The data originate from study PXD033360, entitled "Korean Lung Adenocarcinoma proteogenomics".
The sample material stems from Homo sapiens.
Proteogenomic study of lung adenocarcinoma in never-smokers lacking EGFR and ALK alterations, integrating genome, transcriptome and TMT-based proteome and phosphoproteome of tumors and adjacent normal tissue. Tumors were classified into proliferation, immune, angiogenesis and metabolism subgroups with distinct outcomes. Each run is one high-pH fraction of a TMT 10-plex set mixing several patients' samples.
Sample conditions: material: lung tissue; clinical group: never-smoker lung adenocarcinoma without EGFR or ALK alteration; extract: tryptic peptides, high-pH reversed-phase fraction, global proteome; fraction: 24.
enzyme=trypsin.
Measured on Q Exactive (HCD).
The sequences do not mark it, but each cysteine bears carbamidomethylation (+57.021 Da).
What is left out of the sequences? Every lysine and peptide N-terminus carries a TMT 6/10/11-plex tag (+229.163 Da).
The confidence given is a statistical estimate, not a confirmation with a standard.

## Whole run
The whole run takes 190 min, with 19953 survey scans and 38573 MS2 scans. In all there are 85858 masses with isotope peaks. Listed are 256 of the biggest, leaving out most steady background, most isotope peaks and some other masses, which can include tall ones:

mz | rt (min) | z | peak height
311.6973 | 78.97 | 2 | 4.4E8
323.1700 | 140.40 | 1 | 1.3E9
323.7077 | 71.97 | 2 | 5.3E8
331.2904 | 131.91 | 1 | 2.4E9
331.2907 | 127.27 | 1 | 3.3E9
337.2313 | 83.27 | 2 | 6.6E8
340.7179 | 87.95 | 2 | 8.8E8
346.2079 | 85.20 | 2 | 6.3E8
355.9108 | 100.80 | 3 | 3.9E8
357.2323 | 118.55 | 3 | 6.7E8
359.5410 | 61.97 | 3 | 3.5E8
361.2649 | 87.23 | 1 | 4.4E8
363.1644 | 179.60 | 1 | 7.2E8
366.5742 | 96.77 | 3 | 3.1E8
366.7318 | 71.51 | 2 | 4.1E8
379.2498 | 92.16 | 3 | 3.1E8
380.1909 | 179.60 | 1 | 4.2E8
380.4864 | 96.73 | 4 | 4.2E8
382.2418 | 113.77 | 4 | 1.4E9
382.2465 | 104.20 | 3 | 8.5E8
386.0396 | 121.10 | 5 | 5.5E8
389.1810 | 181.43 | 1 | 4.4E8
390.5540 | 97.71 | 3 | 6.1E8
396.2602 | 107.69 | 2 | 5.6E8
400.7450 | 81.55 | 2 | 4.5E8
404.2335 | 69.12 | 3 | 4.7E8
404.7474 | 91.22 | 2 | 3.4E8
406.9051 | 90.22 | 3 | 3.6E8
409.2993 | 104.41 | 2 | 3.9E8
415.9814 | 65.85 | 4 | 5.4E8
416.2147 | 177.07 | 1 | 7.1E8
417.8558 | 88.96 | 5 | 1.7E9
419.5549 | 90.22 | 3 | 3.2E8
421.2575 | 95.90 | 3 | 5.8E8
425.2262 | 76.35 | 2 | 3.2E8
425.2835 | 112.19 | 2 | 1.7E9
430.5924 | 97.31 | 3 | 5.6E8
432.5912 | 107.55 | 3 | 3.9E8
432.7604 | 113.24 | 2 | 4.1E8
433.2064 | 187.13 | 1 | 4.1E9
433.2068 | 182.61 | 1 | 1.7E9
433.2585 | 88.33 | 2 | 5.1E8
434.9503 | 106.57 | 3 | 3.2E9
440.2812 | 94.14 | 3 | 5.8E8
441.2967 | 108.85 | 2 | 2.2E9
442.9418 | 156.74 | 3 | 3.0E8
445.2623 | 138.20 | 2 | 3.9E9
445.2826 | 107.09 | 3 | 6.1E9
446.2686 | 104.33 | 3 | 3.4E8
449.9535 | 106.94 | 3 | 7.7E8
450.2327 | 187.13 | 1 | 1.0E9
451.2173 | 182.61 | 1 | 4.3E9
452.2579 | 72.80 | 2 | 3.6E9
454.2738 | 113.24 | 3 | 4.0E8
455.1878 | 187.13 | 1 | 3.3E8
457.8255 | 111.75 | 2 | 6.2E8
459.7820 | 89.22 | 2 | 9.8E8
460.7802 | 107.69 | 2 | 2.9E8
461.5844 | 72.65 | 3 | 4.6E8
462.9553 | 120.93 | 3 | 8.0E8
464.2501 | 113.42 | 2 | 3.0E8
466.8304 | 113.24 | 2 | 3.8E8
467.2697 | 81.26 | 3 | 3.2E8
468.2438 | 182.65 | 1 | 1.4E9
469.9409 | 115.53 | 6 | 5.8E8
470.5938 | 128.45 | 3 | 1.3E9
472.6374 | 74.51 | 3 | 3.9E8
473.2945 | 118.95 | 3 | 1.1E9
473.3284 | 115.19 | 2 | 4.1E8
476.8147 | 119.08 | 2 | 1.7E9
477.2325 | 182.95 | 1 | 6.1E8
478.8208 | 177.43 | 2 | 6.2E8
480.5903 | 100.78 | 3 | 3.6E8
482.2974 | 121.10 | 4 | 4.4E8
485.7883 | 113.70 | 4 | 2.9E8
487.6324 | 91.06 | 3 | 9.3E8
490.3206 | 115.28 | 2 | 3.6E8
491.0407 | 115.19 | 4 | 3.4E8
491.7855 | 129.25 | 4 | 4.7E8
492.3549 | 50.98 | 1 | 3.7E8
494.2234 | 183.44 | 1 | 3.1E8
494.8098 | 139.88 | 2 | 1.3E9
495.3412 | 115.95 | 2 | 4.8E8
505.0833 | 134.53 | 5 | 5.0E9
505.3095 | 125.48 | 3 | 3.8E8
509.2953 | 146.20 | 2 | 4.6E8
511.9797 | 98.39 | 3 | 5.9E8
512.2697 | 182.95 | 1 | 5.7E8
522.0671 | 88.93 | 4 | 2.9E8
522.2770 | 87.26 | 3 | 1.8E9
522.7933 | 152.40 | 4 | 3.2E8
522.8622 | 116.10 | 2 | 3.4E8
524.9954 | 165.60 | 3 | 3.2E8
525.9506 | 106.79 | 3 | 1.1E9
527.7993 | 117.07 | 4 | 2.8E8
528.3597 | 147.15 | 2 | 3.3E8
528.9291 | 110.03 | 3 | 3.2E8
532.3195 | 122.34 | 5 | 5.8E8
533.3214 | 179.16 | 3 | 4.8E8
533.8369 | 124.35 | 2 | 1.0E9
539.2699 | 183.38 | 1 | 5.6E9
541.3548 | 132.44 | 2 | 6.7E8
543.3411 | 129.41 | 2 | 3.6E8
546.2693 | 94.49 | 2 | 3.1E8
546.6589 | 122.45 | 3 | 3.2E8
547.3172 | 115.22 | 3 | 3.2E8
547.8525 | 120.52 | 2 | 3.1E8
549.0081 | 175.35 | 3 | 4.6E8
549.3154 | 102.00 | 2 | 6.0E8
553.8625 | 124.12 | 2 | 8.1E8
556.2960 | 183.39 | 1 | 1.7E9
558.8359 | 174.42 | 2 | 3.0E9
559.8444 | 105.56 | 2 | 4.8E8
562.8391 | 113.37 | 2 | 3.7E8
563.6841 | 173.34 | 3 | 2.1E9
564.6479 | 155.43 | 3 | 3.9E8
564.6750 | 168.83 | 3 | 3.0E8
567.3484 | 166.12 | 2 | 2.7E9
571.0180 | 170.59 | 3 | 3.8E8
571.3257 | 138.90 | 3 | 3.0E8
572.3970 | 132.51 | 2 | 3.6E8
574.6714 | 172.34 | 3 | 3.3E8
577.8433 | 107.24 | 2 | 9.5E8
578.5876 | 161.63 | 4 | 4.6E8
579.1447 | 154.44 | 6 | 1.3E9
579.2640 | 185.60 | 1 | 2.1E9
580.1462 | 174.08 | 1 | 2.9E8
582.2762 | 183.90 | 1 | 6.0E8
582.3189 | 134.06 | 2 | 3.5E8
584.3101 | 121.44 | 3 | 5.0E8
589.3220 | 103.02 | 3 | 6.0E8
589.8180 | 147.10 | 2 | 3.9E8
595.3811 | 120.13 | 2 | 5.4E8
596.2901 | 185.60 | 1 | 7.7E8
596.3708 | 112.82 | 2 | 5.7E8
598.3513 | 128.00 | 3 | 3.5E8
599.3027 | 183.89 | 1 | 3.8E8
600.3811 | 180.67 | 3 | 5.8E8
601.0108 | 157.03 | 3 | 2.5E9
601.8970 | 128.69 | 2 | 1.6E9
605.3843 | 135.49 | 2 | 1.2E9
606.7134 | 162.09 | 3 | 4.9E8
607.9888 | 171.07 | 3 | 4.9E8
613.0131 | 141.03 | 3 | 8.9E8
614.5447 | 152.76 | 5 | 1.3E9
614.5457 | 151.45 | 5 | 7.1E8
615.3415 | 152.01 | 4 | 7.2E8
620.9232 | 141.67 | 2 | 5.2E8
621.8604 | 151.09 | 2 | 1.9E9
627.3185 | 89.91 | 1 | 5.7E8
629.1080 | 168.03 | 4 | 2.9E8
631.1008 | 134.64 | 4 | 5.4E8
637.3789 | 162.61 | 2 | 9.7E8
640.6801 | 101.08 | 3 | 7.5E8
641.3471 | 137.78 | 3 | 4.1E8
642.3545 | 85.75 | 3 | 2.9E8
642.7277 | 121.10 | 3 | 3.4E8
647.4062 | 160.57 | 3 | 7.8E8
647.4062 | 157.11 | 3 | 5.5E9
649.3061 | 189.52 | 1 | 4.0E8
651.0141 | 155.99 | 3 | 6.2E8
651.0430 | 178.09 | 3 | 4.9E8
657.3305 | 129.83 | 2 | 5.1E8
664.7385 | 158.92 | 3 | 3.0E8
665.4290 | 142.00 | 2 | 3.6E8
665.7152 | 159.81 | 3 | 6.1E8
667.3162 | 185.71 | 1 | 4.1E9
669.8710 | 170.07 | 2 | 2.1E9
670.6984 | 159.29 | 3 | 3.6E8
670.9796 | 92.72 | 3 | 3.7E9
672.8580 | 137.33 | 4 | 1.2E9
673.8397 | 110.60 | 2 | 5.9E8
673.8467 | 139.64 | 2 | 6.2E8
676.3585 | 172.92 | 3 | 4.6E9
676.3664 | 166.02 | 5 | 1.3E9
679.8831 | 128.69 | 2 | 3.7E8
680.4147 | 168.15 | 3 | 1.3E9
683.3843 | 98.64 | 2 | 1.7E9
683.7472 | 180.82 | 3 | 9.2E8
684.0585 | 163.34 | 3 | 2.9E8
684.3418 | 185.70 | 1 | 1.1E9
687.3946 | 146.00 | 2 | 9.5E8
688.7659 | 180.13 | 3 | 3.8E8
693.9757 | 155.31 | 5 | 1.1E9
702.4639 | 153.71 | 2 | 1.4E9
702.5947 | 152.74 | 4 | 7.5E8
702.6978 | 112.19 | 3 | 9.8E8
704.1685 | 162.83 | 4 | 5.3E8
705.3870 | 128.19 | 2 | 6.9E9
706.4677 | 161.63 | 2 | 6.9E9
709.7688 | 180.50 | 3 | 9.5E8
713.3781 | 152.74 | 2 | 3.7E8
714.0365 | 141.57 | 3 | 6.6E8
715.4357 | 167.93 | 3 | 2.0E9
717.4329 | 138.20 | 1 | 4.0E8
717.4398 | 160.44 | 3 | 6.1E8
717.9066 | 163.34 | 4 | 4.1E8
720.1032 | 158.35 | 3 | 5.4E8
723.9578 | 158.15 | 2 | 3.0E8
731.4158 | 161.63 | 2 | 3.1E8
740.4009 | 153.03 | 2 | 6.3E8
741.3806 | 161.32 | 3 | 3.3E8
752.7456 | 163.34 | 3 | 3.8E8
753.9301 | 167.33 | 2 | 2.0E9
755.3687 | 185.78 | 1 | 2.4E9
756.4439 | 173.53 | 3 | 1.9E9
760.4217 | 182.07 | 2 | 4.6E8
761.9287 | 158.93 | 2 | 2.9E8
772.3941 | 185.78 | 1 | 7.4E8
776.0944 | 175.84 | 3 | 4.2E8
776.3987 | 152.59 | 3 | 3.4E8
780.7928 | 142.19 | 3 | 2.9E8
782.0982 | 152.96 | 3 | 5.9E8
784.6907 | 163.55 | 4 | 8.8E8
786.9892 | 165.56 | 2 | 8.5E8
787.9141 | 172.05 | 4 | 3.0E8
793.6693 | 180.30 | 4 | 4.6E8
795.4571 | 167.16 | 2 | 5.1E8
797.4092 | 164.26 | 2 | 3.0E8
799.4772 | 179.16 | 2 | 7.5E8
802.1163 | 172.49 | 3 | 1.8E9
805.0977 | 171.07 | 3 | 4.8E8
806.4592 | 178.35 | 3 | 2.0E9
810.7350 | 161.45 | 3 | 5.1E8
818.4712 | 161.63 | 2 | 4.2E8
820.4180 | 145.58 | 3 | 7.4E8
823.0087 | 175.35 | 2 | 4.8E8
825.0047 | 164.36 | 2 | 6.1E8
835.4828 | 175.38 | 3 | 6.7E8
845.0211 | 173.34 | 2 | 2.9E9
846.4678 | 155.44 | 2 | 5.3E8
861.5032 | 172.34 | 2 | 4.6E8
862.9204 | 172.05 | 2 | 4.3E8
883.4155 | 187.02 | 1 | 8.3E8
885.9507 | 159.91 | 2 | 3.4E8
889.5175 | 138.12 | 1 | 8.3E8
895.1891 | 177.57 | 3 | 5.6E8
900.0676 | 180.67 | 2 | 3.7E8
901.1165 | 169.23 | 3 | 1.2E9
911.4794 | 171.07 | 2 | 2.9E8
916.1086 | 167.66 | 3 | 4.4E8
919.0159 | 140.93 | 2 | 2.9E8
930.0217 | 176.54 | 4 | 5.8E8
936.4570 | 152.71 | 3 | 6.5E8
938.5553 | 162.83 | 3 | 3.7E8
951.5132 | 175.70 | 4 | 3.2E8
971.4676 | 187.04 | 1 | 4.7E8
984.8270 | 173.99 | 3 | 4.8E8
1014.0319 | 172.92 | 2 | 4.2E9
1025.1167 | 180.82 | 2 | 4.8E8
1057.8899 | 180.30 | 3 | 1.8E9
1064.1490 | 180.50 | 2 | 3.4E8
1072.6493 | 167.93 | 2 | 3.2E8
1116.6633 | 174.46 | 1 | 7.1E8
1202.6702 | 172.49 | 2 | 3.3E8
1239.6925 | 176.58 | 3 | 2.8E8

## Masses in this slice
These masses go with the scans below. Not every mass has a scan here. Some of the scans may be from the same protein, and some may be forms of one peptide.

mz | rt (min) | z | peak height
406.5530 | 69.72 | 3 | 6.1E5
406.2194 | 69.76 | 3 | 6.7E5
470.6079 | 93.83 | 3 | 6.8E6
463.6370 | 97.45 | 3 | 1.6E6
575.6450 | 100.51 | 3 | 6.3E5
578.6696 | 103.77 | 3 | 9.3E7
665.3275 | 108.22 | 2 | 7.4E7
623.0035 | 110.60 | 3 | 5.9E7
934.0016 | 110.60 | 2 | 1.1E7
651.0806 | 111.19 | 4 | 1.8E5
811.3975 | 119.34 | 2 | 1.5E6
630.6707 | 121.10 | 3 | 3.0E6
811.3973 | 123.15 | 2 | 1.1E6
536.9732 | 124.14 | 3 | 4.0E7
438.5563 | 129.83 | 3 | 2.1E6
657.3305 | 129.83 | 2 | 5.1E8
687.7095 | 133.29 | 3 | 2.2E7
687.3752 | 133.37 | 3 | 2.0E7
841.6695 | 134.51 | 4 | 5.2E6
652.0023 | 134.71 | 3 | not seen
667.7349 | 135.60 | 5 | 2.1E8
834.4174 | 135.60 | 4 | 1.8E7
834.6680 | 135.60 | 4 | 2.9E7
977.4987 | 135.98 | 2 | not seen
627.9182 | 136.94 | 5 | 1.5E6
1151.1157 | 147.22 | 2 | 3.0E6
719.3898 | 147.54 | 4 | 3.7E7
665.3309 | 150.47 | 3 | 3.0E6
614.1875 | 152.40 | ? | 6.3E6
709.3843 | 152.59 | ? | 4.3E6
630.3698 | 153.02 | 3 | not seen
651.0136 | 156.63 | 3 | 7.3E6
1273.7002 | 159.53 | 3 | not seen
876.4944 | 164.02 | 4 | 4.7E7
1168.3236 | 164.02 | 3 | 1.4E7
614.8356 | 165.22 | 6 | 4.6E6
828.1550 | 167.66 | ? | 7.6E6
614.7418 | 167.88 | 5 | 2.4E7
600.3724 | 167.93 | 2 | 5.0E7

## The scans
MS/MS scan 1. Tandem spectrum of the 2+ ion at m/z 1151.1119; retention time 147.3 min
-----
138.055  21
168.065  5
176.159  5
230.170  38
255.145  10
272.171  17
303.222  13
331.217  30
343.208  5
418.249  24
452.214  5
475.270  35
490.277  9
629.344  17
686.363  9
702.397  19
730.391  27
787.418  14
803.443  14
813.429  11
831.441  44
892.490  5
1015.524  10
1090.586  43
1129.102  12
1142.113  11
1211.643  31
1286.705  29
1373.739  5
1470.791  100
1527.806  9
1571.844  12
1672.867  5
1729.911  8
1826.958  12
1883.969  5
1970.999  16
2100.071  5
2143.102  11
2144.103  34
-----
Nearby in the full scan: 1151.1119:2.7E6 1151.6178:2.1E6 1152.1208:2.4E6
Fragment assignments: 272.171 y2, 343.208 y3, 490.277 y4, 892.490 y8, 1090.586 y10, 1286.705 y12, 1373.739 y13, 1470.791 y14, 1571.844 y15, 1729.911 y17, 1826.958 y18, 1883.969 y19, 1970.999 y20, 331.217 b1, 418.249 b2, 475.270 b3, 629.344 b5, 730.391 b6, 831.441 b7, 1015.524 b9, 1211.643 b11, 255.145 y2-NH3, 813.429 b7-H2O, 303.222 a1, 702.397 a6, 803.443 a7, 1142.113 parent-H2O++, 230.170 cleaved tag
Sequence: TSGPGTTPSPVPTTSTIFAPR
Confidence: high

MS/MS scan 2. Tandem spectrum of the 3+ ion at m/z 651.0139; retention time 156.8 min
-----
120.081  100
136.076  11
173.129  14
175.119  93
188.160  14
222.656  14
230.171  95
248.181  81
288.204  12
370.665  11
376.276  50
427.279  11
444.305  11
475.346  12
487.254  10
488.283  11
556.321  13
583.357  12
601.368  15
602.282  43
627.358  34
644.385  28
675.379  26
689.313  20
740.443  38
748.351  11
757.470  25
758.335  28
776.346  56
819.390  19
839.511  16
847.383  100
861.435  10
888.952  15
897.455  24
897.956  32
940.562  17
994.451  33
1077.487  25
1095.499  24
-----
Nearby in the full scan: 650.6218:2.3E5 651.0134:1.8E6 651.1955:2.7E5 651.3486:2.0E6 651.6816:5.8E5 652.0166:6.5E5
Fragment assignments: 175.119 y1, 444.305 y3, 222.656 y3++, 644.385 y5, 757.470 y6, 675.379 y12++, 487.254 b2, 602.282 b3, 689.313 b4, 776.346 b5, 847.383 b6, 994.451 b7, 1095.499 b8, 427.279 y3-NH3, 556.321 y4-NH3, 627.358 y5-NH3, 740.443 y6-NH3, 839.511 y7-NH3, 940.562 y8-NH3, 758.335 b5-H2O, 1077.487 b8-H2O, 748.351 a5, 819.390 a6, 120.081 imm. F, 230.171 cleaved tag
Sequence: PCDSSAFTVLAELRR
Confidence: very high

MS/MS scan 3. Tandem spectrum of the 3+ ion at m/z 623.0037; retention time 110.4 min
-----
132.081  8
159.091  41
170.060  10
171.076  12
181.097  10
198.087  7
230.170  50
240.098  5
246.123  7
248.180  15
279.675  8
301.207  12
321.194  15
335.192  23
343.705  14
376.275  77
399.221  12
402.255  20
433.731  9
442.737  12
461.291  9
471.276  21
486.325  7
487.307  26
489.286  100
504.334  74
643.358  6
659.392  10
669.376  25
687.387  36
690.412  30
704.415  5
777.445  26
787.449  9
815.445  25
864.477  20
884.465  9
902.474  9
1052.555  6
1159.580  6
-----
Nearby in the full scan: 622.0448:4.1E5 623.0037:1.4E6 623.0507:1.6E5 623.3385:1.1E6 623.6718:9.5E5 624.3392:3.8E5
Fragment assignments: 376.275 y1, 504.334 y2, 690.412 y3, 777.445 y4, 864.477 y5, 1052.555 y7, 301.207 b1, 402.255 b2, 489.286 b3, 687.387 b5, 815.445 b6, 902.474 b7, 486.325 y2-H2O, 487.307 y2-NH3, 471.276 b3-H2O, 669.376 b5-H2O, 884.465 b7-H2O, 1159.580 b10-H2O, 461.291 a3, 659.392 a5, 787.449 a6, 159.091 imm. W, 230.170 cleaved tag
Sequence: ATSPTQSTSSWQK
Confidence: very high

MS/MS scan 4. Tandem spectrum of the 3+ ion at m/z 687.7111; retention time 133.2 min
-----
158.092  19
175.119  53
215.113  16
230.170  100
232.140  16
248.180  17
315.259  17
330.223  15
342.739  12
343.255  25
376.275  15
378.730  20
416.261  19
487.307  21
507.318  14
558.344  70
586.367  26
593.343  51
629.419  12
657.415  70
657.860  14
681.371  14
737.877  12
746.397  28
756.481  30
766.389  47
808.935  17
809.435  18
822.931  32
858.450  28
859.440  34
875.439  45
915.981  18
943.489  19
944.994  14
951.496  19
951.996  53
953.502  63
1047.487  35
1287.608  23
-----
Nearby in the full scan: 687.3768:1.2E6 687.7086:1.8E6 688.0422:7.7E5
Fragment assignments: 175.119 y1, 232.140 y2, 416.261 y4, 586.367 y6, 746.397 y7, 875.439 y8, 1047.487 y10, 859.440 y17++, 343.255 b1, 487.307 b3, 558.344 b4, 657.415 b5, 756.481 b6, 507.318 b8++, 593.343 b10++, 657.860 b11++, 737.877 b12++, 766.389 b13++, 822.931 b14++, 858.450 b15++, 158.092 y1-NH3, 215.113 y2-NH3, 1287.608 y12-NH3, 315.259 a1, 629.419 a5, 681.371 parent-H2O+++, 230.170 cleaved tag
Sequence: LGSAVVTRGDECGLALGR picked at isotope +1
Confidence: very high

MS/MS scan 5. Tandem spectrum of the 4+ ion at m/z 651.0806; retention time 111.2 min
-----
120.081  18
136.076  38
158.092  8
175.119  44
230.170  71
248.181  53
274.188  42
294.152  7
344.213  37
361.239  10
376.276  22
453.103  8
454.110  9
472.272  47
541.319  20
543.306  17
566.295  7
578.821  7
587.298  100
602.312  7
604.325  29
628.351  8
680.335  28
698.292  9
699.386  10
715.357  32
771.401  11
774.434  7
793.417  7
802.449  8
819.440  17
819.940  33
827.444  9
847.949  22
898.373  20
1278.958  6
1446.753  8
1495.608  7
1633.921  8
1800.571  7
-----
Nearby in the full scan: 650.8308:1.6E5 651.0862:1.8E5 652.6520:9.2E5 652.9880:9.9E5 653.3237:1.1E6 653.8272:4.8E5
Fragment assignments: 175.119 y1, 274.188 y2, 566.295 y4, 680.335 y5, 793.417 y6, 344.213 b1, 472.272 b2, 587.298 b3, 715.357 b4, 158.092 y1-NH3, 120.081 imm. F, 136.076 imm. Y, 230.170 cleaved tag
Sequence: NQDQQGPFKM[Oxidation]CLNYEVR
Confidence: very high

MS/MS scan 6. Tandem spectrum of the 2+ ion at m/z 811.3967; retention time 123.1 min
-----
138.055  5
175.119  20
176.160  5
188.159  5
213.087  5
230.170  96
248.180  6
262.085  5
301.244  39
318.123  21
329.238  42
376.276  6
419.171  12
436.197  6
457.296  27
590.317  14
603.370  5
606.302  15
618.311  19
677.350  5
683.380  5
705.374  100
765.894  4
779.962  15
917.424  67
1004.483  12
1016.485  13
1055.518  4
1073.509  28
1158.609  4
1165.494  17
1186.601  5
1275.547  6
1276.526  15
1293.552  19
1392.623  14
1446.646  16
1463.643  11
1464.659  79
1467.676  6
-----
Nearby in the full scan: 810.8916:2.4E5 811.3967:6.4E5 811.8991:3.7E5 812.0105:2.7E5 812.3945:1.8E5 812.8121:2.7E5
Fragment assignments: 175.119 y1, 436.197 y3, 606.302 y5, 705.374 y6, 1004.483 y9, 1293.552 y11, 329.238 b1, 618.311 b3, 917.424 b6, 1016.485 b7, 1073.509 b8, 1186.601 b9, 318.123 y2-NH3, 419.171 y3-NH3, 1275.547 y11-H2O, 1276.526 y11-NH3, 301.244 a1, 590.317 a3, 1158.609 a9, 213.087 int PD, 262.085 int TC, 230.170 cleaved tag
Sequence: VQ[Deamidated]CSPDVGLTCR
Confidence: moderate

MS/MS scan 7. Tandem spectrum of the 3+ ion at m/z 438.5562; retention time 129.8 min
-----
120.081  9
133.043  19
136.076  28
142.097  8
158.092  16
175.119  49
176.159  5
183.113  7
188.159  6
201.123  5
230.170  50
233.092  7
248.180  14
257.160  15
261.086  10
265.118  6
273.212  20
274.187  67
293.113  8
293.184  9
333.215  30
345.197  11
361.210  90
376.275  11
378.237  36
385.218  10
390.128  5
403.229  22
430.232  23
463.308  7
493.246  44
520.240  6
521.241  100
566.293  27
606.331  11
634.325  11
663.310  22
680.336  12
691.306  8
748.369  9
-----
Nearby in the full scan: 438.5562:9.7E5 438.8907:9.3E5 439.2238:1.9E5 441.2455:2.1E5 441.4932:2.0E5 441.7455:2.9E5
Compared with scan 5, the neutral mass is about 1287.65 Da lighter. Recurring here: that scan's y1, y2, y4 and y5.
Fragment assignments: 175.119 y1, 274.187 y2, 403.229 y3, 566.293 y4, 680.336 y5, 361.210 b1, 521.241 b2, 634.325 b3, 748.369 b4, 158.092 y1-NH3, 257.160 y2-NH3, 385.218 y3-H2O, 663.310 y5-NH3, 333.215 a1, 493.246 a2, 606.331 a3, 265.118 int YE-CO, 293.113 int YE, 520.240 int LNYE, 133.043 imm. C(cam), 136.076 imm. Y, 230.170 cleaved tag
Sequence: MCLNYEVR
Confidence: very high

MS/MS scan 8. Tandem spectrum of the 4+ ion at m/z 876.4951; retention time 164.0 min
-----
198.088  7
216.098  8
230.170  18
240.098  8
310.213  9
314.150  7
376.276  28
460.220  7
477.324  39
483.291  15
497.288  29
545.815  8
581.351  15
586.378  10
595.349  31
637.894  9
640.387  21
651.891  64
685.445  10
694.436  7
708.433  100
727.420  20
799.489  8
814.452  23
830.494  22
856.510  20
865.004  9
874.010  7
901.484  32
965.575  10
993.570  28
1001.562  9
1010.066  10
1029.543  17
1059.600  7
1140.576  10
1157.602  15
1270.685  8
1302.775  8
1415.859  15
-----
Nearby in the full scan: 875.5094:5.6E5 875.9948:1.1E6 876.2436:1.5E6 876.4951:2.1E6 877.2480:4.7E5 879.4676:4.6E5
Fragment assignments: 376.276 y1, 477.324 y2, 640.387 y3, 727.420 y4, 814.452 y5, 901.484 y6, 1029.543 y7, 1157.602 y8, 1270.685 y9, 586.378 b4, 685.445 b5, 799.489 b6, 856.510 b7, 993.570 b8, 497.288 b8++, 545.815 b9++, 595.349 b10++, 1302.775 b11, 651.891 b11++, 1415.859 b12, 708.433 b12++, 830.494 b14++, 874.010 b15++, 1010.066 b18++, 1059.600 b19++, 1140.576 y8-NH3, 865.004 b15-H2O++, 965.575 a8, 198.088 int SQ-H2O, 216.098 int SQ, 310.213 int PVL, 460.220 int PFSQ, 483.291 int LIQQ, 230.170 cleaved tag
Sequence: GSVLVNGHPVLLPFSQSGVLIQQSSSYTK picked at isotope +2
Confidence: very high

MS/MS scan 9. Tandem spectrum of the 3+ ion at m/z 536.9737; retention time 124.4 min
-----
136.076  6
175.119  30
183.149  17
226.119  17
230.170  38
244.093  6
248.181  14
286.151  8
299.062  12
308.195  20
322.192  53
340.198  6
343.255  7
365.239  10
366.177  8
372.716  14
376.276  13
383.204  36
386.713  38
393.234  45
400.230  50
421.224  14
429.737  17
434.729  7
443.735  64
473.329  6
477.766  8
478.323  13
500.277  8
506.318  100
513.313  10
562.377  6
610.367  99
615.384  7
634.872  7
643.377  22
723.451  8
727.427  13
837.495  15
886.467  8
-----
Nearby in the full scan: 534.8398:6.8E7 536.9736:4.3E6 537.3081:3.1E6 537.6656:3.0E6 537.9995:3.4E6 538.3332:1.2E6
Fragment assignments: 175.119 y1, 400.230 y3, 513.313 y4, 610.367 y5, 723.451 y6, 837.495 y7, 393.234 b1, 506.318 b2, 643.377 b3, 322.192 b3++, 386.713 b4++, 886.467 b5, 443.735 b5++, 500.277 b6++, 286.151 y2-NH3, 383.204 y3-NH3, 434.729 b5-H2O++, 365.239 a1, 478.323 a2, 615.384 a3, 226.119 int PQ, 244.093 int EN, 308.195 int PIP, 136.076 imm. Y, 230.170 cleaved tag
Sequence: YLHENLPIPQR
Confidence: very high

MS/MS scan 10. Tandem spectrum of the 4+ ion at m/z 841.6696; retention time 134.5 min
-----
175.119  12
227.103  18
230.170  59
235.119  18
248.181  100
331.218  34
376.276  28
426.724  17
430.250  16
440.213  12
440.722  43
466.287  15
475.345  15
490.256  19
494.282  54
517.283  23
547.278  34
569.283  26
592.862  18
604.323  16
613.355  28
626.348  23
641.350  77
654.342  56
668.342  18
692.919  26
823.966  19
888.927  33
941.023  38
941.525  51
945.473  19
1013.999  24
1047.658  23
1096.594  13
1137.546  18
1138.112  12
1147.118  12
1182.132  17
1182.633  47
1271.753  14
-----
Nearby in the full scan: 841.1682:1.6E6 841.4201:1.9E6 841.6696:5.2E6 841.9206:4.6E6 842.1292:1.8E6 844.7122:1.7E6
Fragment assignments: 175.119 y1, 604.323 y5, 888.927 y15++, 945.473 y16++, 1013.999 y17++, 430.250 b2, 517.283 b3, 654.342 b4, 440.722 b6++, 490.256 b7++, 547.278 b8++, 668.342 b10++, 626.348 a4, 440.213 int PEVN, 230.170 cleaved tag
Sequence: AESHPEVNIEHLGQVVQCSREEGLVCR picked at isotope +2
Confidence: high

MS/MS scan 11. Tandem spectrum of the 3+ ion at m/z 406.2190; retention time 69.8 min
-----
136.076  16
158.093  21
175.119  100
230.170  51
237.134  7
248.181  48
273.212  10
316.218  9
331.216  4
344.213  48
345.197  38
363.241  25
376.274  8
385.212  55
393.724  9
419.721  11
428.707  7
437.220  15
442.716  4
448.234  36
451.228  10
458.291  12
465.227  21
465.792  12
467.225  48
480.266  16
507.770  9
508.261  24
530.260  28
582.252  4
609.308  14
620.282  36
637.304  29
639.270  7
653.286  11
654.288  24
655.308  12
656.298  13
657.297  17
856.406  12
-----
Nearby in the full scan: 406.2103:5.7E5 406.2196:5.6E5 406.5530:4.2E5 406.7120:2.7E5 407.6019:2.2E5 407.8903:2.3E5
Fragment assignments: 175.119 y1, 448.234 y3, 620.282 y5, 437.220 y7++, 344.213 b1, 385.212 b5++, 465.227 b6++, 158.093 y1-NH3, 856.406 y7-NH3, 428.707 y7-NH3++, 316.218 a1, 230.170 cleaved tag
Sequence: NPRGDCLR
Confidence: very high

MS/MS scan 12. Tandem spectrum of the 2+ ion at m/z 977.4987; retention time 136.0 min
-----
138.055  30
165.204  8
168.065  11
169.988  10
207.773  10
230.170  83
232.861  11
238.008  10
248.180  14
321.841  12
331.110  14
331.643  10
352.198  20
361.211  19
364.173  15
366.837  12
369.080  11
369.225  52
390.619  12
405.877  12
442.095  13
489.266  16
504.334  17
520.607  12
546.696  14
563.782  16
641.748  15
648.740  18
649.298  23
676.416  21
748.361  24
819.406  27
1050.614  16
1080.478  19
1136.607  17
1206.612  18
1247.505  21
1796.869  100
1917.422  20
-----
Fragment assignments: 369.225 y3, 676.416 y6, 1206.612 y11, 361.211 b1, 489.266 b2, 649.298 b3, 748.361 b4, 819.406 b5, 1080.478 b7, 352.198 y3-NH3, 230.170 cleaved tag
Sequence: MQCVATCPTPPLPPR
Confidence: very high

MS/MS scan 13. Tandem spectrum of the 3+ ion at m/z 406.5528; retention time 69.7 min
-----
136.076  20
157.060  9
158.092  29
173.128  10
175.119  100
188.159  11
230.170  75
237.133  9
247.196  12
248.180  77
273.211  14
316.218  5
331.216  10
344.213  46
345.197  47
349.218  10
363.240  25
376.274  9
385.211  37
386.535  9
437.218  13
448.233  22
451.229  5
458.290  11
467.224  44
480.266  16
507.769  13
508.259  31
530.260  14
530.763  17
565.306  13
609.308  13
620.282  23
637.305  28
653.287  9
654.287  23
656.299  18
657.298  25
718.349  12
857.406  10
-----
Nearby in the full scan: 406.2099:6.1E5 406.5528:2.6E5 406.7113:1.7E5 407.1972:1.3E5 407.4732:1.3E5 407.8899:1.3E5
Fragment assignments: 175.119 y1, 448.233 y3, 620.282 y5, 437.218 y7++, 344.213 b1, 385.211 b5++, 158.092 y1-NH3, 316.218 a1, 230.170 cleaved tag
Sequence: NPRGDCLR picked at isotope +1
Confidence: high

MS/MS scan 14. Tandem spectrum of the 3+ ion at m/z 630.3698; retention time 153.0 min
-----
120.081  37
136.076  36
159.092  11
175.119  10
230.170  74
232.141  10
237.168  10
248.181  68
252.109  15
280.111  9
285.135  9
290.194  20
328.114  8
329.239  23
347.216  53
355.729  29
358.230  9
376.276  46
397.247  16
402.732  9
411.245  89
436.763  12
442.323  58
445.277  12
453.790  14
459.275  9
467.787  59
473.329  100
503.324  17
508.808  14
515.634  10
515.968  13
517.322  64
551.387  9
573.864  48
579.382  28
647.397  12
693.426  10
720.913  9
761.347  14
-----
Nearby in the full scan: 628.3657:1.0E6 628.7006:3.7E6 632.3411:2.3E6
Fragment assignments: 329.239 b1, 442.323 b2, 579.382 b3, 290.194 b3++, 693.426 b4, 347.216 b4++, 411.245 b5++, 467.787 b6++, 517.322 b7++, 573.864 b8++, 647.397 b9++, 402.732 b5-NH3++, 459.275 b6-NH3++, 508.808 b7-NH3++, 551.387 a3, 252.109 int HN, 285.135 int FH, 120.081 imm. F, 230.170 cleaved tag
Sequence: VLHNQLVLFHNAIAA
Confidence: very high

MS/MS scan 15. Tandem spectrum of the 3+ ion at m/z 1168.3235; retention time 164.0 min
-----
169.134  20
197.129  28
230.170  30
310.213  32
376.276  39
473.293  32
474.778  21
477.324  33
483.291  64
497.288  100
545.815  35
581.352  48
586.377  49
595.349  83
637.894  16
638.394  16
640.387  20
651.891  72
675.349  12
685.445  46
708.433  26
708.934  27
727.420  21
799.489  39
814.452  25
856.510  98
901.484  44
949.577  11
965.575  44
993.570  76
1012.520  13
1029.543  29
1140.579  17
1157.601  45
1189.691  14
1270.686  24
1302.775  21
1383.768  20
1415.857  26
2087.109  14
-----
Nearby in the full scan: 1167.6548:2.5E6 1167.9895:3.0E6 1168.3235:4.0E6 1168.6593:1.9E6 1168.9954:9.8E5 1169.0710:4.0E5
Fragment assignments: 376.276 y1, 477.324 y2, 640.387 y3, 727.420 y4, 814.452 y5, 901.484 y6, 1029.543 y7, 1157.601 y8, 1270.686 y9, 1383.768 y10, 473.293 b3, 586.377 b4, 685.445 b5, 799.489 b6, 856.510 b7, 993.570 b8, 497.288 b8++, 545.815 b9++, 1189.691 b10, 595.349 b10++, 1302.775 b11, 651.891 b11++, 1415.857 b12, 708.433 b12++, 1012.520 y7-NH3, 1140.579 y8-NH3, 965.575 a8, 169.134 int PV-CO, 197.129 int PV, 310.213 int PVL, 483.291 int LIQQ, 230.170 cleaved tag, 708.934 b12++ isotope
Sequence: GSVLVNGHPVLLPFSQSGVLIQQSSSYTK picked at isotope +2
Confidence: very high

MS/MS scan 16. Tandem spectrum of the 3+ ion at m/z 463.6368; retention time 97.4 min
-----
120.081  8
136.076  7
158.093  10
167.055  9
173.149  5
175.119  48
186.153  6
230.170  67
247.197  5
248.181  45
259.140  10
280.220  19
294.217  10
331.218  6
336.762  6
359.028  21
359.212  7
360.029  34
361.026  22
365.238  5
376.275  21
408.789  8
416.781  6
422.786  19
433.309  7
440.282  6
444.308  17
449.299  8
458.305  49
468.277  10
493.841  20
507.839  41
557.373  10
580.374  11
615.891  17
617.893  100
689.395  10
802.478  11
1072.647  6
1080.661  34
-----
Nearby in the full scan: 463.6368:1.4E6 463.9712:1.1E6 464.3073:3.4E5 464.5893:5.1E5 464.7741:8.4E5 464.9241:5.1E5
Fragment assignments: 175.119 y1, 689.395 y7, 802.478 y8, 294.217 b1++, 422.786 b4++, 458.305 b5++, 507.839 b6++, 557.373 b7++, 158.093 y1-NH3, 259.140 y2-NH3, 449.299 b5-H2O++, 230.170 cleaved tag
Sequence: KLGSAVVTR
Confidence: very high

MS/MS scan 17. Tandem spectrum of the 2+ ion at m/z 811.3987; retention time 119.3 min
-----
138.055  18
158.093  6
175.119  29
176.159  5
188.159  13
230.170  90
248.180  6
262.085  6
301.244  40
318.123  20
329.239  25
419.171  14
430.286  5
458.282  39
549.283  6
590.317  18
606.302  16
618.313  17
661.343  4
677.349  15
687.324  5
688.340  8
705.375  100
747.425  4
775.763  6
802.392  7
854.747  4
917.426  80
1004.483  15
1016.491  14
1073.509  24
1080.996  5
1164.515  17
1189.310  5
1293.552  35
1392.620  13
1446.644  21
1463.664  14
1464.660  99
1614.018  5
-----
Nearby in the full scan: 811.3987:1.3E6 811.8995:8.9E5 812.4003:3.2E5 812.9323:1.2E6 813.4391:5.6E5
Fragment assignments: 175.119 y1, 549.283 y4, 606.302 y5, 705.375 y6, 1004.483 y9, 1164.515 y10, 1293.552 y11, 329.239 b1, 458.282 b2, 618.313 b3, 802.392 b5, 917.426 b6, 1016.491 b7, 1073.509 b8, 158.093 y1-NH3, 318.123 y2-NH3, 419.171 y3-NH3, 688.340 y6-NH3, 301.244 a1, 430.286 a2, 590.317 a3, 262.085 int TC, 230.170 cleaved tag
Sequence: VQ[Deamidated]CSPDVGLTCR
Confidence: very high

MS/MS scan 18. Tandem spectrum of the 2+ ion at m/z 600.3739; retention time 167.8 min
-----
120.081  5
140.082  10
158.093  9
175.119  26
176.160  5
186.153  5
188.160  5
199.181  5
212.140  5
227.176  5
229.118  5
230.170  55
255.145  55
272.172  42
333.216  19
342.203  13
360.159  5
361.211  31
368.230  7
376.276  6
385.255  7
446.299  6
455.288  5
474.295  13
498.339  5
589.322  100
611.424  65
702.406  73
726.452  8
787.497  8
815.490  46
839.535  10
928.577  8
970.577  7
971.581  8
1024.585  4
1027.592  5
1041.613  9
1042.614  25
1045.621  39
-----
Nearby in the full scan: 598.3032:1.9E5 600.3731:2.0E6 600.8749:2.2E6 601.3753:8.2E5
Fragment assignments: 175.119 y1, 272.172 y2, 385.255 y3, 498.339 y4, 611.424 y5, 726.452 y6, 839.535 y7, 361.211 b1, 474.295 b2, 589.322 b3, 702.406 b4, 815.490 b5, 928.577 b6, 158.093 y1-NH3, 255.145 y2-NH3, 368.230 y3-NH3, 333.216 a1, 446.299 a2, 787.497 a5, 199.181 int LI-CO, 227.176 int LI, 229.118 int ID, 342.203 int IDL, 455.288 int IDLI, 230.170 cleaved tag
Sequence: MIDLIIPR
Confidence: very high

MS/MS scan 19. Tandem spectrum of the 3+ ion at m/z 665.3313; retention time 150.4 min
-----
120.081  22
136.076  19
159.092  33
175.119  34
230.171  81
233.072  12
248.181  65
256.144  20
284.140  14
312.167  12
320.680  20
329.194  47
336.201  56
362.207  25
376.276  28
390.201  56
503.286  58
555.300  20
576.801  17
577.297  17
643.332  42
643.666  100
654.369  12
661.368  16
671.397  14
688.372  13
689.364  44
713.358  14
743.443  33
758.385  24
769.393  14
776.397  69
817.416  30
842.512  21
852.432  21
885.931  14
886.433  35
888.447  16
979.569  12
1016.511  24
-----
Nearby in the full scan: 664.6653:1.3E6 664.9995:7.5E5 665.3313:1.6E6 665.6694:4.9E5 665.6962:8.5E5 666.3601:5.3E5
Fragment assignments: 175.119 y1, 329.194 y3, 671.397 y6, 336.201 y6++, 390.201 b1, 503.286 b2, 689.364 b3, 776.397 b4, 312.167 y3-NH3, 555.300 y5-NH3, 654.369 y6-NH3, 769.393 y7-NH3, 758.385 b4-H2O, 362.207 a1, 661.368 a3, 643.332 parent-CH4SO+++, 256.144 int PW-CO, 284.140 int PW, 159.092 imm. W, 230.171 cleaved tag, 643.666 parent-CH4SO+++ isotope
Sequence: CLWSPWM[Oxidation]DVSRPGR picked at isotope +2
Confidence: moderate
Other candidates: CLWSP[Oxidation]WMDVSRPGR picked at isotope +2 (very low); CLWSPW[Oxidation]MDVSRPGR picked at isotope +2 (very low)
The fragments leave the site open.

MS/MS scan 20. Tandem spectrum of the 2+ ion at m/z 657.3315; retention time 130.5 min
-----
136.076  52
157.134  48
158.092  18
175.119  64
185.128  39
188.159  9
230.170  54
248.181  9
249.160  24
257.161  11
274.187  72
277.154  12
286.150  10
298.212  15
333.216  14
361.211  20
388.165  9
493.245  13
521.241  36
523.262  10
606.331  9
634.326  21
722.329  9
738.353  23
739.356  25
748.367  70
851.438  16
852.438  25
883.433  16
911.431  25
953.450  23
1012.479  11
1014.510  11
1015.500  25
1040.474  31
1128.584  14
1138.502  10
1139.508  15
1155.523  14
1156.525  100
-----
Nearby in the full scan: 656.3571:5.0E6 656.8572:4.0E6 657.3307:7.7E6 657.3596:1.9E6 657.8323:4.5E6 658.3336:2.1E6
Same neutral mass as scan 7, at another charge. Shared peaks include scan 7's b1, b2, b3, b4, y1 and y2.
Fragment assignments: 175.119 y1, 274.187 y2, 953.450 y7, 361.211 b1, 521.241 b2, 634.326 b3, 748.367 b4, 911.431 b5, 1040.474 b6, 158.092 y1-NH3, 257.161 y2-NH3, 333.216 a1, 493.245 a2, 606.331 a3, 883.433 a5, 1012.479 a6, 388.165 int CLN, 136.076 imm. Y, 230.170 cleaved tag
Sequence: MCLNYEVR
Confidence: very high

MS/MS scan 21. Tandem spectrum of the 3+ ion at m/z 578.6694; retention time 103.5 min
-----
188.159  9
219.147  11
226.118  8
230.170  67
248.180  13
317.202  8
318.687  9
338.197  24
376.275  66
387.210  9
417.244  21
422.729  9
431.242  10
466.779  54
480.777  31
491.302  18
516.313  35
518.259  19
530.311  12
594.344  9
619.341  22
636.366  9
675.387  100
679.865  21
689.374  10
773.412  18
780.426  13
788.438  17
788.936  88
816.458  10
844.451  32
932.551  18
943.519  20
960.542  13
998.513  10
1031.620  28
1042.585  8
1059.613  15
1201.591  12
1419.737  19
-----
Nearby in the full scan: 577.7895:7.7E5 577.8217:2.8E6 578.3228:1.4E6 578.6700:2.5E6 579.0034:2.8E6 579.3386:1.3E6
Fragment assignments: 376.275 y1, 491.302 y2, 675.387 y4, 338.197 y4++, 317.202 b1, 636.366 b3, 318.687 b3++, 431.242 b6++, 960.542 b7, 480.777 b7++, 1059.613 b8, 530.311 b8++, 679.865 b11++, 619.341 b3-NH3, 773.412 b5-NH3, 387.210 b5-NH3++, 844.451 b6-NH3, 422.729 b6-NH3++, 943.519 b7-NH3, 1042.585 b8-NH3, 932.551 a7, 1031.620 a8, 226.118 int PGA, 230.170 cleaved tag
Sequence: SYRPGAVVPSDK
Confidence: very high

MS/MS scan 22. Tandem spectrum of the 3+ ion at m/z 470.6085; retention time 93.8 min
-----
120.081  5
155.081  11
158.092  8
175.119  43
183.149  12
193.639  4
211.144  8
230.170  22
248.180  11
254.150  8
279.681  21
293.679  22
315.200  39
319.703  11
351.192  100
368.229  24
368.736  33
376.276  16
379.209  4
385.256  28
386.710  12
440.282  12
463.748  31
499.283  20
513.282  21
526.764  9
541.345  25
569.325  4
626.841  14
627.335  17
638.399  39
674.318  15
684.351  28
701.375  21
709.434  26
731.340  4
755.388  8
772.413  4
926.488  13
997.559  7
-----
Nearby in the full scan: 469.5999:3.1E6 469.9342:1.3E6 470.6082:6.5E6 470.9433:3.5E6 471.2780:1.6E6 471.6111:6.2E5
Fragment assignments: 175.119 y1, 385.256 y3, 541.345 y5, 638.399 y6, 319.703 y6++, 709.434 y7, 193.639 b1++, 293.679 b3++, 701.375 b4, 351.192 b4++, 772.413 b5, 386.710 b5++, 926.488 b7, 463.748 b7++, 513.282 b8++, 158.092 y1-NH3, 368.229 y3-NH3, 440.282 b2-NH3, 569.325 b3-NH3, 684.351 b4-NH3, 755.388 b5-NH3, 155.081 int PG, 183.149 int PL-CO, 211.144 int PL, 254.150 int PGV, 230.170 cleaved tag
Sequence: RAEDAPGVPLR
Confidence: very high

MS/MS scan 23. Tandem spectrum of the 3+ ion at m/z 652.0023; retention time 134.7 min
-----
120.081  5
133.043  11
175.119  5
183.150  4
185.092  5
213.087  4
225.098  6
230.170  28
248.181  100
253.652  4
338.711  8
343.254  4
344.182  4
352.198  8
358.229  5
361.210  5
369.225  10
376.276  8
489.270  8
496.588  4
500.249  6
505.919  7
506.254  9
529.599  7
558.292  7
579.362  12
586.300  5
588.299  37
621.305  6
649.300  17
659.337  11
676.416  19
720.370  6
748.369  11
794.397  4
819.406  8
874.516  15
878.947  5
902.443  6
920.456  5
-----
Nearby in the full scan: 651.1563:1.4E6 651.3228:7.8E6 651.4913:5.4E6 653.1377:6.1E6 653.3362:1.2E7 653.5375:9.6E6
The same neutral mass as scan 12, at another charge. The peaks in common include scan 12's b1, b2, b3, b4, b5, y3 and y6.
Fragment assignments: 175.119 y1, 369.225 y3, 579.362 y5, 676.416 y6, 338.711 y6++, 874.516 y8, 361.210 b1, 489.270 b2, 649.300 b3, 748.369 b4, 819.406 b5, 920.456 b6, 352.198 y3-NH3, 902.443 b6-H2O, 621.305 a3, 720.370 a4, 133.043 imm. C(cam), 230.170 cleaved tag
Sequence: MQCVATCPTPPLPPR
Confidence: very high

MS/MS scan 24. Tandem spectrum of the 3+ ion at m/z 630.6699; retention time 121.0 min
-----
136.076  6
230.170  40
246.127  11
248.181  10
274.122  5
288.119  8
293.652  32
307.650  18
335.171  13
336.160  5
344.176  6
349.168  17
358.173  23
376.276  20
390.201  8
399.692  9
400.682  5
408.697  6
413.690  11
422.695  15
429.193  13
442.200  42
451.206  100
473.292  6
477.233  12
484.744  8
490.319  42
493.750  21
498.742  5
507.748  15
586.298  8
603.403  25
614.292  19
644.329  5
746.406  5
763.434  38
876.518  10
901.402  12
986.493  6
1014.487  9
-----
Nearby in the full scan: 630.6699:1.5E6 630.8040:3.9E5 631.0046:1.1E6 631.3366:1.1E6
Fragment assignments: 376.276 y1, 490.319 y2, 603.403 y3, 763.434 y4, 876.518 y5, 390.201 b1, 477.233 b2, 614.292 b3, 307.650 b3++, 358.173 b4++, 422.695 b5++, 901.402 b6, 451.206 b6++, 1014.487 b7, 507.748 b7++, 473.292 y2-NH3, 746.406 y4-NH3, 349.168 b4-H2O++, 413.690 b5-H2O++, 442.200 b6-H2O++, 498.742 b7-H2O++, 586.298 a3, 986.493 a7, 246.127 int IC-CO, 274.122 int IC, 288.119 int TEG, 230.170 cleaved tag
Sequence: CSHTEGLICLNK
Confidence: very high

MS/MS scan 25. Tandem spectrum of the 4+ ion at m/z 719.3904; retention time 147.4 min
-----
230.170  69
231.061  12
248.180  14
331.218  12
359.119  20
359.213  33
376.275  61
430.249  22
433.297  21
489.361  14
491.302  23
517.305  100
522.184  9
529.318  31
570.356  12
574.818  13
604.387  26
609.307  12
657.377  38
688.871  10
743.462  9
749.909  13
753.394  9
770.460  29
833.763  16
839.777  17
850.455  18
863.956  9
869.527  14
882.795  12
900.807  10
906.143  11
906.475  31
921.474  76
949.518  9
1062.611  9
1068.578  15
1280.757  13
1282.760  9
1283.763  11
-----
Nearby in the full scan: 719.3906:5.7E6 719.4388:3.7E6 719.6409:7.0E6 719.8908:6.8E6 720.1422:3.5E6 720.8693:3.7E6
Fragment assignments: 376.275 y1, 491.302 y2, 604.387 y3, 517.305 y6++, 574.818 y7++, 688.871 y9++, 753.394 y10++, 359.213 b1, 430.249 b2, 529.318 b3, 657.377 b4, 770.460 b5, 869.527 b6, 749.909 b11++, 863.956 b13++, 921.474 b14++, 833.763 b19+++, 743.462 y4-NH3, 331.218 a1, 230.170 cleaved tag
Sequence: EAVQLVNTREEVEDLCRLDK
Confidence: very high

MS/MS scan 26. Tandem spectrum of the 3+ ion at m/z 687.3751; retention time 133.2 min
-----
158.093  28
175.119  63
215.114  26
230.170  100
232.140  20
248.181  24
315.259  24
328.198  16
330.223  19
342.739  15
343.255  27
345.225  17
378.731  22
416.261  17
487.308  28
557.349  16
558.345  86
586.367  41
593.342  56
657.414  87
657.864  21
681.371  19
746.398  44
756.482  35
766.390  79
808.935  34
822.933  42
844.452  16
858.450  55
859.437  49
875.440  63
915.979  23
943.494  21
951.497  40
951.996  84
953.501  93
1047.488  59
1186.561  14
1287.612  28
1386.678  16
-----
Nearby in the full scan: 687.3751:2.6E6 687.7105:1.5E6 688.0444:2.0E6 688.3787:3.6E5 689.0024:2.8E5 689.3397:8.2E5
Fragment assignments: 175.119 y1, 232.140 y2, 345.225 y3, 416.261 y4, 586.367 y6, 746.398 y7, 875.440 y8, 1047.488 y10, 859.437 y17++, 343.255 b1, 487.308 b3, 558.345 b4, 657.414 b5, 756.482 b6, 593.342 b10++, 657.864 b11++, 766.390 b13++, 822.933 b14++, 858.450 b15++, 158.093 y1-NH3, 215.114 y2-NH3, 328.198 y3-NH3, 1186.561 y11-NH3, 1287.612 y12-NH3, 1386.678 y13-NH3, 315.259 a1, 681.371 parent-H2O+++, 230.170 cleaved tag
Sequence: LGSAVVTRGDECGLALGR
Confidence: very high

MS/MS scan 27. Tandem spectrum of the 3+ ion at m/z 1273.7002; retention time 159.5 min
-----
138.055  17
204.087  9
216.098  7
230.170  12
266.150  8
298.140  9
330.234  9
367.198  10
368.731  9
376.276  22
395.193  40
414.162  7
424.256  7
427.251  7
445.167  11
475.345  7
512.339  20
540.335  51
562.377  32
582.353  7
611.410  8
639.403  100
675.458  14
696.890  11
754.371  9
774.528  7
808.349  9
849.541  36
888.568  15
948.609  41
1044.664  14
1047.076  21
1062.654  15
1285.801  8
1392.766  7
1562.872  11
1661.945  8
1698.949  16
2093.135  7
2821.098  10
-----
Fragment assignments: 376.276 y1, 475.345 y2, 562.377 y3, 675.458 y4, 774.528 y5, 888.568 y6, 1044.664 y8, 1285.801 y10, 1698.949 y14, 2093.135 y18, 1047.076 y18++, 427.251 b2-CH4SO, 540.335 b3-CH4SO, 639.403 b4-CH4SO, 849.541 b6-CH4SO, 948.609 b7-CH4SO, 1062.654 b8-CH4SO, 1392.766 b11-CH4SO, 1562.872 b13-CH4SO, 1661.945 b14-CH4SO, 266.150 int PPA, 298.140 int PAE, 395.193 int PPAE, 414.162 int PNSD, 424.256 int NIVP, 445.167 int NTND, 230.170 cleaved tag
Sequence: M[Oxidation]NIVPIVNTNDAVVPPAEPNSDLQGVNVISVK picked at isotope +1
Confidence: moderate

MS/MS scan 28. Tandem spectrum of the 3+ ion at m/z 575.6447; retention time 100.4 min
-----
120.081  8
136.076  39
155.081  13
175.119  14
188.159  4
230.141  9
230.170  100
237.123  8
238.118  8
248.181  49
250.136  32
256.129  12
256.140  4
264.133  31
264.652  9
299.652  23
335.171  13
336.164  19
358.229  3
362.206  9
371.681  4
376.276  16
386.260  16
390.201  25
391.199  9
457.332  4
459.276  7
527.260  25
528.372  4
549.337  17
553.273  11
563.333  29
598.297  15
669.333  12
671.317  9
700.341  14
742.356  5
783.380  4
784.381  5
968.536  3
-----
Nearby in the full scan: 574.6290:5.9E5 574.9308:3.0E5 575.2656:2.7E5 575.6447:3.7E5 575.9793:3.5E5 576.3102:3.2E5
Fragment assignments: 390.201 b1, 527.260 b2, 264.133 b2++, 598.297 b3, 299.652 b3++, 669.333 b4, 335.171 b4++, 563.333 b6++, 362.206 a1, 238.118 int PGT-H2O, 256.129 int PGT, 528.372 int AVK, 136.076 imm. Y, 230.170 cleaved tag
Sequence: CHAAVKPGTYY
Confidence: high

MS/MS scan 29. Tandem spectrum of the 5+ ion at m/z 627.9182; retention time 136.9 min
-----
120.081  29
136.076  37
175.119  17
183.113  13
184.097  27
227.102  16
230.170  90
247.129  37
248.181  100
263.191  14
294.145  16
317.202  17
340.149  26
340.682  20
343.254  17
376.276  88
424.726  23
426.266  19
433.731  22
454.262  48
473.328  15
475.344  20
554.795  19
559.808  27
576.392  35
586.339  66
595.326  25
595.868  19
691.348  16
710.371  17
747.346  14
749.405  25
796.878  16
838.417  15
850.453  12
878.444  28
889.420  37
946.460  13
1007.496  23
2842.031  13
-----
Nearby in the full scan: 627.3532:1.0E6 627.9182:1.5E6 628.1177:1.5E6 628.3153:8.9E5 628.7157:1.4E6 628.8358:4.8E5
Fragment assignments: 175.119 y1, 747.346 y12++, 796.878 y13++, 889.420 y15++, 317.202 b1, 454.262 b2, 340.682 b4++, 433.731 b6++, 554.795 b8++, 424.726 b6-H2O++, 1007.496 b16-NH3++, 426.266 a2, 230.170 cleaved tag
Sequence: SHPEVSIEHLGQVVQ[Deamidated]CSREEGLVCR
Confidence: moderate

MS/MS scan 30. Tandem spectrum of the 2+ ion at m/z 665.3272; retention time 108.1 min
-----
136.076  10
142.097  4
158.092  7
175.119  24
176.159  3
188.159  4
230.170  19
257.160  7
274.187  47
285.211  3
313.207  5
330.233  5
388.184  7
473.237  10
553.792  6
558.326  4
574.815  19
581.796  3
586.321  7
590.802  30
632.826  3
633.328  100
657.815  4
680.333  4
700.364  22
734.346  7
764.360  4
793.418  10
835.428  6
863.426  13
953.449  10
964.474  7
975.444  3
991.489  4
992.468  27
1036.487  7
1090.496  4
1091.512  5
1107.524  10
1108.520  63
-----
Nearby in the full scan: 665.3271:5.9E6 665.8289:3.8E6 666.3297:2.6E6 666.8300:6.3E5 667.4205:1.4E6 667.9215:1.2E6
Compared with scan 20, this peptide measures about 15.99 Da heavier. Shared peaks include that scan's y1, y2 and y7. Moved by the same mass: that scan's b4 to 764.360.
Fragment assignments: 175.119 y1, 274.187 y2, 680.333 y5, 793.418 y6, 953.449 y7, 764.360 b4, 158.092 y1-NH3, 257.160 y2-NH3, 473.237 b2-CH4SO, 586.321 b3-CH4SO, 700.364 b4-CH4SO, 863.426 b5-CH4SO, 992.468 b6-CH4SO, 633.328 parent-CH4SO++, 136.076 imm. Y, 230.170 cleaved tag
Sequence: M[Oxidation]CLNYEVR
Confidence: very high

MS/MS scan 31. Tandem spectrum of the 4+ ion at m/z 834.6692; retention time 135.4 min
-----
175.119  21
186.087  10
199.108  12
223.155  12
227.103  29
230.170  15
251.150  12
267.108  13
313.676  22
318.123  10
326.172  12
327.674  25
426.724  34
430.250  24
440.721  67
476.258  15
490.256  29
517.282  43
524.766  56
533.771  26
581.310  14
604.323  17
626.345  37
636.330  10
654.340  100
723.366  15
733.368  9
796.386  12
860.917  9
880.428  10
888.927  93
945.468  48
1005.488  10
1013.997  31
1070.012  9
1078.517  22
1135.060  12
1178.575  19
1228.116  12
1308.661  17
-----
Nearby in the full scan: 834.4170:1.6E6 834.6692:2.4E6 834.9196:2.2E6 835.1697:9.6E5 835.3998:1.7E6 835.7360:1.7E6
Fragment assignments: 175.119 y1, 604.323 y5, 733.368 y6, 796.386 y13++, 888.927 y15++, 945.468 y16++, 1013.997 y17++, 1078.517 y18++, 1135.060 y19++, 1178.575 y20++, 1228.116 y21++, 430.250 b2, 517.282 b3, 654.340 b4, 327.674 b4++, 880.428 b6, 440.721 b6++, 490.256 b7++, 533.771 b8++, 1308.661 b10, 723.366 b11++, 318.123 y2-NH3, 1005.488 y17-NH3++, 1070.012 y18-NH3++, 636.330 b4-H2O, 524.766 b8-H2O++, 581.310 b9-H2O++, 626.345 a4, 186.087 int GQ, 199.108 int PE-CO, 223.155 int HL-CO, 227.103 int PE, 251.150 int HL, 267.108 int EH, 326.172 int PEV, 230.170 cleaved tag
Sequence: AESHPEVSIEHLGQVVQCSREEGLVCR picked at isotope +1
Confidence: very high

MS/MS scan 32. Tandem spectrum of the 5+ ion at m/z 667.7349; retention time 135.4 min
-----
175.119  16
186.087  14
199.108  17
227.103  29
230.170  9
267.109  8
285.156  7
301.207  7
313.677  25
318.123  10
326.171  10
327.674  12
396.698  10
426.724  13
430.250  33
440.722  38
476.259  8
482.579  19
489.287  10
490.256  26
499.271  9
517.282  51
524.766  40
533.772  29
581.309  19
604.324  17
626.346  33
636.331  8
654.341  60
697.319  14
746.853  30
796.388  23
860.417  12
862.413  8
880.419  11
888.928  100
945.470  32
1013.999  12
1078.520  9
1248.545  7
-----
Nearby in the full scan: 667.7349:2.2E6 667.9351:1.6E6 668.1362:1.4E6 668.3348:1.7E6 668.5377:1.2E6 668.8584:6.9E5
Fragment assignments: 175.119 y1, 604.324 y5, 862.413 y7, 697.319 y11++, 746.853 y12++, 796.388 y13++, 860.417 y14++, 888.928 y15++, 945.470 y16++, 1013.999 y17++, 1078.520 y18++, 301.207 b1, 430.250 b2, 517.282 b3, 654.341 b4, 327.674 b4++, 440.722 b6++, 490.256 b7++, 533.772 b8++, 482.579 b11+++, 318.123 y2-NH3, 1248.545 y10-NH3, 880.419 y15-NH3++, 499.271 b3-H2O, 636.331 b4-H2O, 524.766 b8-H2O++, 581.309 b9-H2O++, 489.287 a3, 626.346 a4, 186.087 int GQ, 199.108 int PE-CO, 227.103 int PE, 267.109 int EH, 285.156 int GQV, 326.171 int PEV, 230.170 cleaved tag
Sequence: AESHPEVSIEHLGQVVQCSREEGLVCR
Confidence: very high

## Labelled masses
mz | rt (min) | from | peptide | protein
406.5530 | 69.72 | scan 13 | NPRGDCLR picked at isotope +1 | MUC5AC
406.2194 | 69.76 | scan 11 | NPRGDCLR | MUC5AC
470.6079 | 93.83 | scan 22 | RAEDAPGVPLR | MUC5AC
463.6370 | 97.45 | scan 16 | KLGSAVVTR | ALDH18A1
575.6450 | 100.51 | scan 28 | CHAAVKPGTYY | MUC5AC
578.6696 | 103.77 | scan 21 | SYRPGAVVPSDK | MUC5AC
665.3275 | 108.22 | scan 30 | M[Oxidation]CLNYEVR | MUC5AC
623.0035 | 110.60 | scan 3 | ATSPTQSTSSWQK | MUC5AC
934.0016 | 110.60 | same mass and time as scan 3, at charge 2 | ATSPTQSTSSWQK | MUC5AC
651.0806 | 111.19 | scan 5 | NQDQQGPFKM[Oxidation]CLNYEVR | MUC5AC
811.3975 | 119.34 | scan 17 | VQ[Deamidated]CSPDVGLTCR | MUC5AC
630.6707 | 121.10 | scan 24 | CSHTEGLICLNK | MUC5AC
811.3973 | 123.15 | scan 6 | VQ[Deamidated]CSPDVGLTCR (uncertain) | MUC5AC, if the peptide is right
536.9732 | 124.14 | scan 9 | YLHENLPIPQR | ALDH18A1
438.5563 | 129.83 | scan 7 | MCLNYEVR | MUC5AC
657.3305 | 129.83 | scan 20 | MCLNYEVR | MUC5AC
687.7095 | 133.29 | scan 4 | LGSAVVTRGDECGLALGR picked at isotope +1 | ALDH18A1
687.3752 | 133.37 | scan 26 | LGSAVVTRGDECGLALGR | ALDH18A1
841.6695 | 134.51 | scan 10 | AESHPEVNIEHLGQVVQCSREEGLVCR picked at isotope +2 | MUC5AC
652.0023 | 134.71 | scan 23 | MQCVATCPTPPLPPR | MUC5AC
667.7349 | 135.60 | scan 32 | AESHPEVSIEHLGQVVQCSREEGLVCR | MUC5AC
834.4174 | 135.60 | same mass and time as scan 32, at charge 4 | AESHPEVSIEHLGQVVQCSREEGLVCR | MUC5AC
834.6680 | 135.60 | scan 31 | AESHPEVSIEHLGQVVQCSREEGLVCR picked at isotope +1 | MUC5AC
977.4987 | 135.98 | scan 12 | MQCVATCPTPPLPPR | MUC5AC
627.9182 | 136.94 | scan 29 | SHPEVSIEHLGQVVQ[Deamidated]CSREEGLVCR (uncertain) | MUC5AC, if the peptide is right
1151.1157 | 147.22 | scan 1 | TSGPGTTPSPVPTTSTIFAPR | MUC5AC
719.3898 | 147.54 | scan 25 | EAVQLVNTREEVEDLCRLDK | ALDH18A1
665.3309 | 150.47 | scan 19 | CLWSPWM[Oxidation]DVSRPGR picked at isotope +2 (site uncertain) | MUC5AC
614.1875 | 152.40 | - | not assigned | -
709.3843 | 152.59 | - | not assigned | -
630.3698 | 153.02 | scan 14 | VLHNQLVLFHNAIAA | ARFIP1
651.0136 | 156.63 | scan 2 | PCDSSAFTVLAELRR | MUC5AC
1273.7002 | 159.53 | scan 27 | M[Oxidation]NIVPIVNTNDAVVPPAEPNSDLQGVNVISVK picked at isotope +1 (uncertain) | ALDH18A1, if the peptide is right
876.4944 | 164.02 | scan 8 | GSVLVNGHPVLLPFSQSGVLIQQSSSYTK picked at isotope +2 | MUC5AC
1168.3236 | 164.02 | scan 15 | GSVLVNGHPVLLPFSQSGVLIQQSSSYTK picked at isotope +2 | MUC5AC
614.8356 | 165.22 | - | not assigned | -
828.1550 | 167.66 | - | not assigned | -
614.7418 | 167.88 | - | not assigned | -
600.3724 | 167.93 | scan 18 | MIDLIIPR | ALDH18A1

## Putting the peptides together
- Scans 1, 2, 3, 5, 7, 8, 10, 11, 12, 13, 15, 17, 19, 20, 21, 22, 23, 24, 28, 30, 31 and 32: 16 peptides of Mucin-5AC (MUC5AC, P98088). These scans cover residues 150-178, 463-477, 644-654, 1191-1198, 1222-1236, 1243-1254, 1387-1400, 1430-1440, 1446-1457, 1643-1654, 1821-1837, 2237-2249, 3149-3169, 3273-3299 and 4678-4704 of its 5654 residues. Scans 6 and 29 may belong here too.
- Scans 4, 9, 16, 18, 25 and 26: 5 peptides of Delta-1-pyrroline-5-carboxylate synthase (ALDH18A1, P54886). These scans cover residues 76-94, 531-558 and 782-792 of its 795 residues. Scan 27 may belong here too.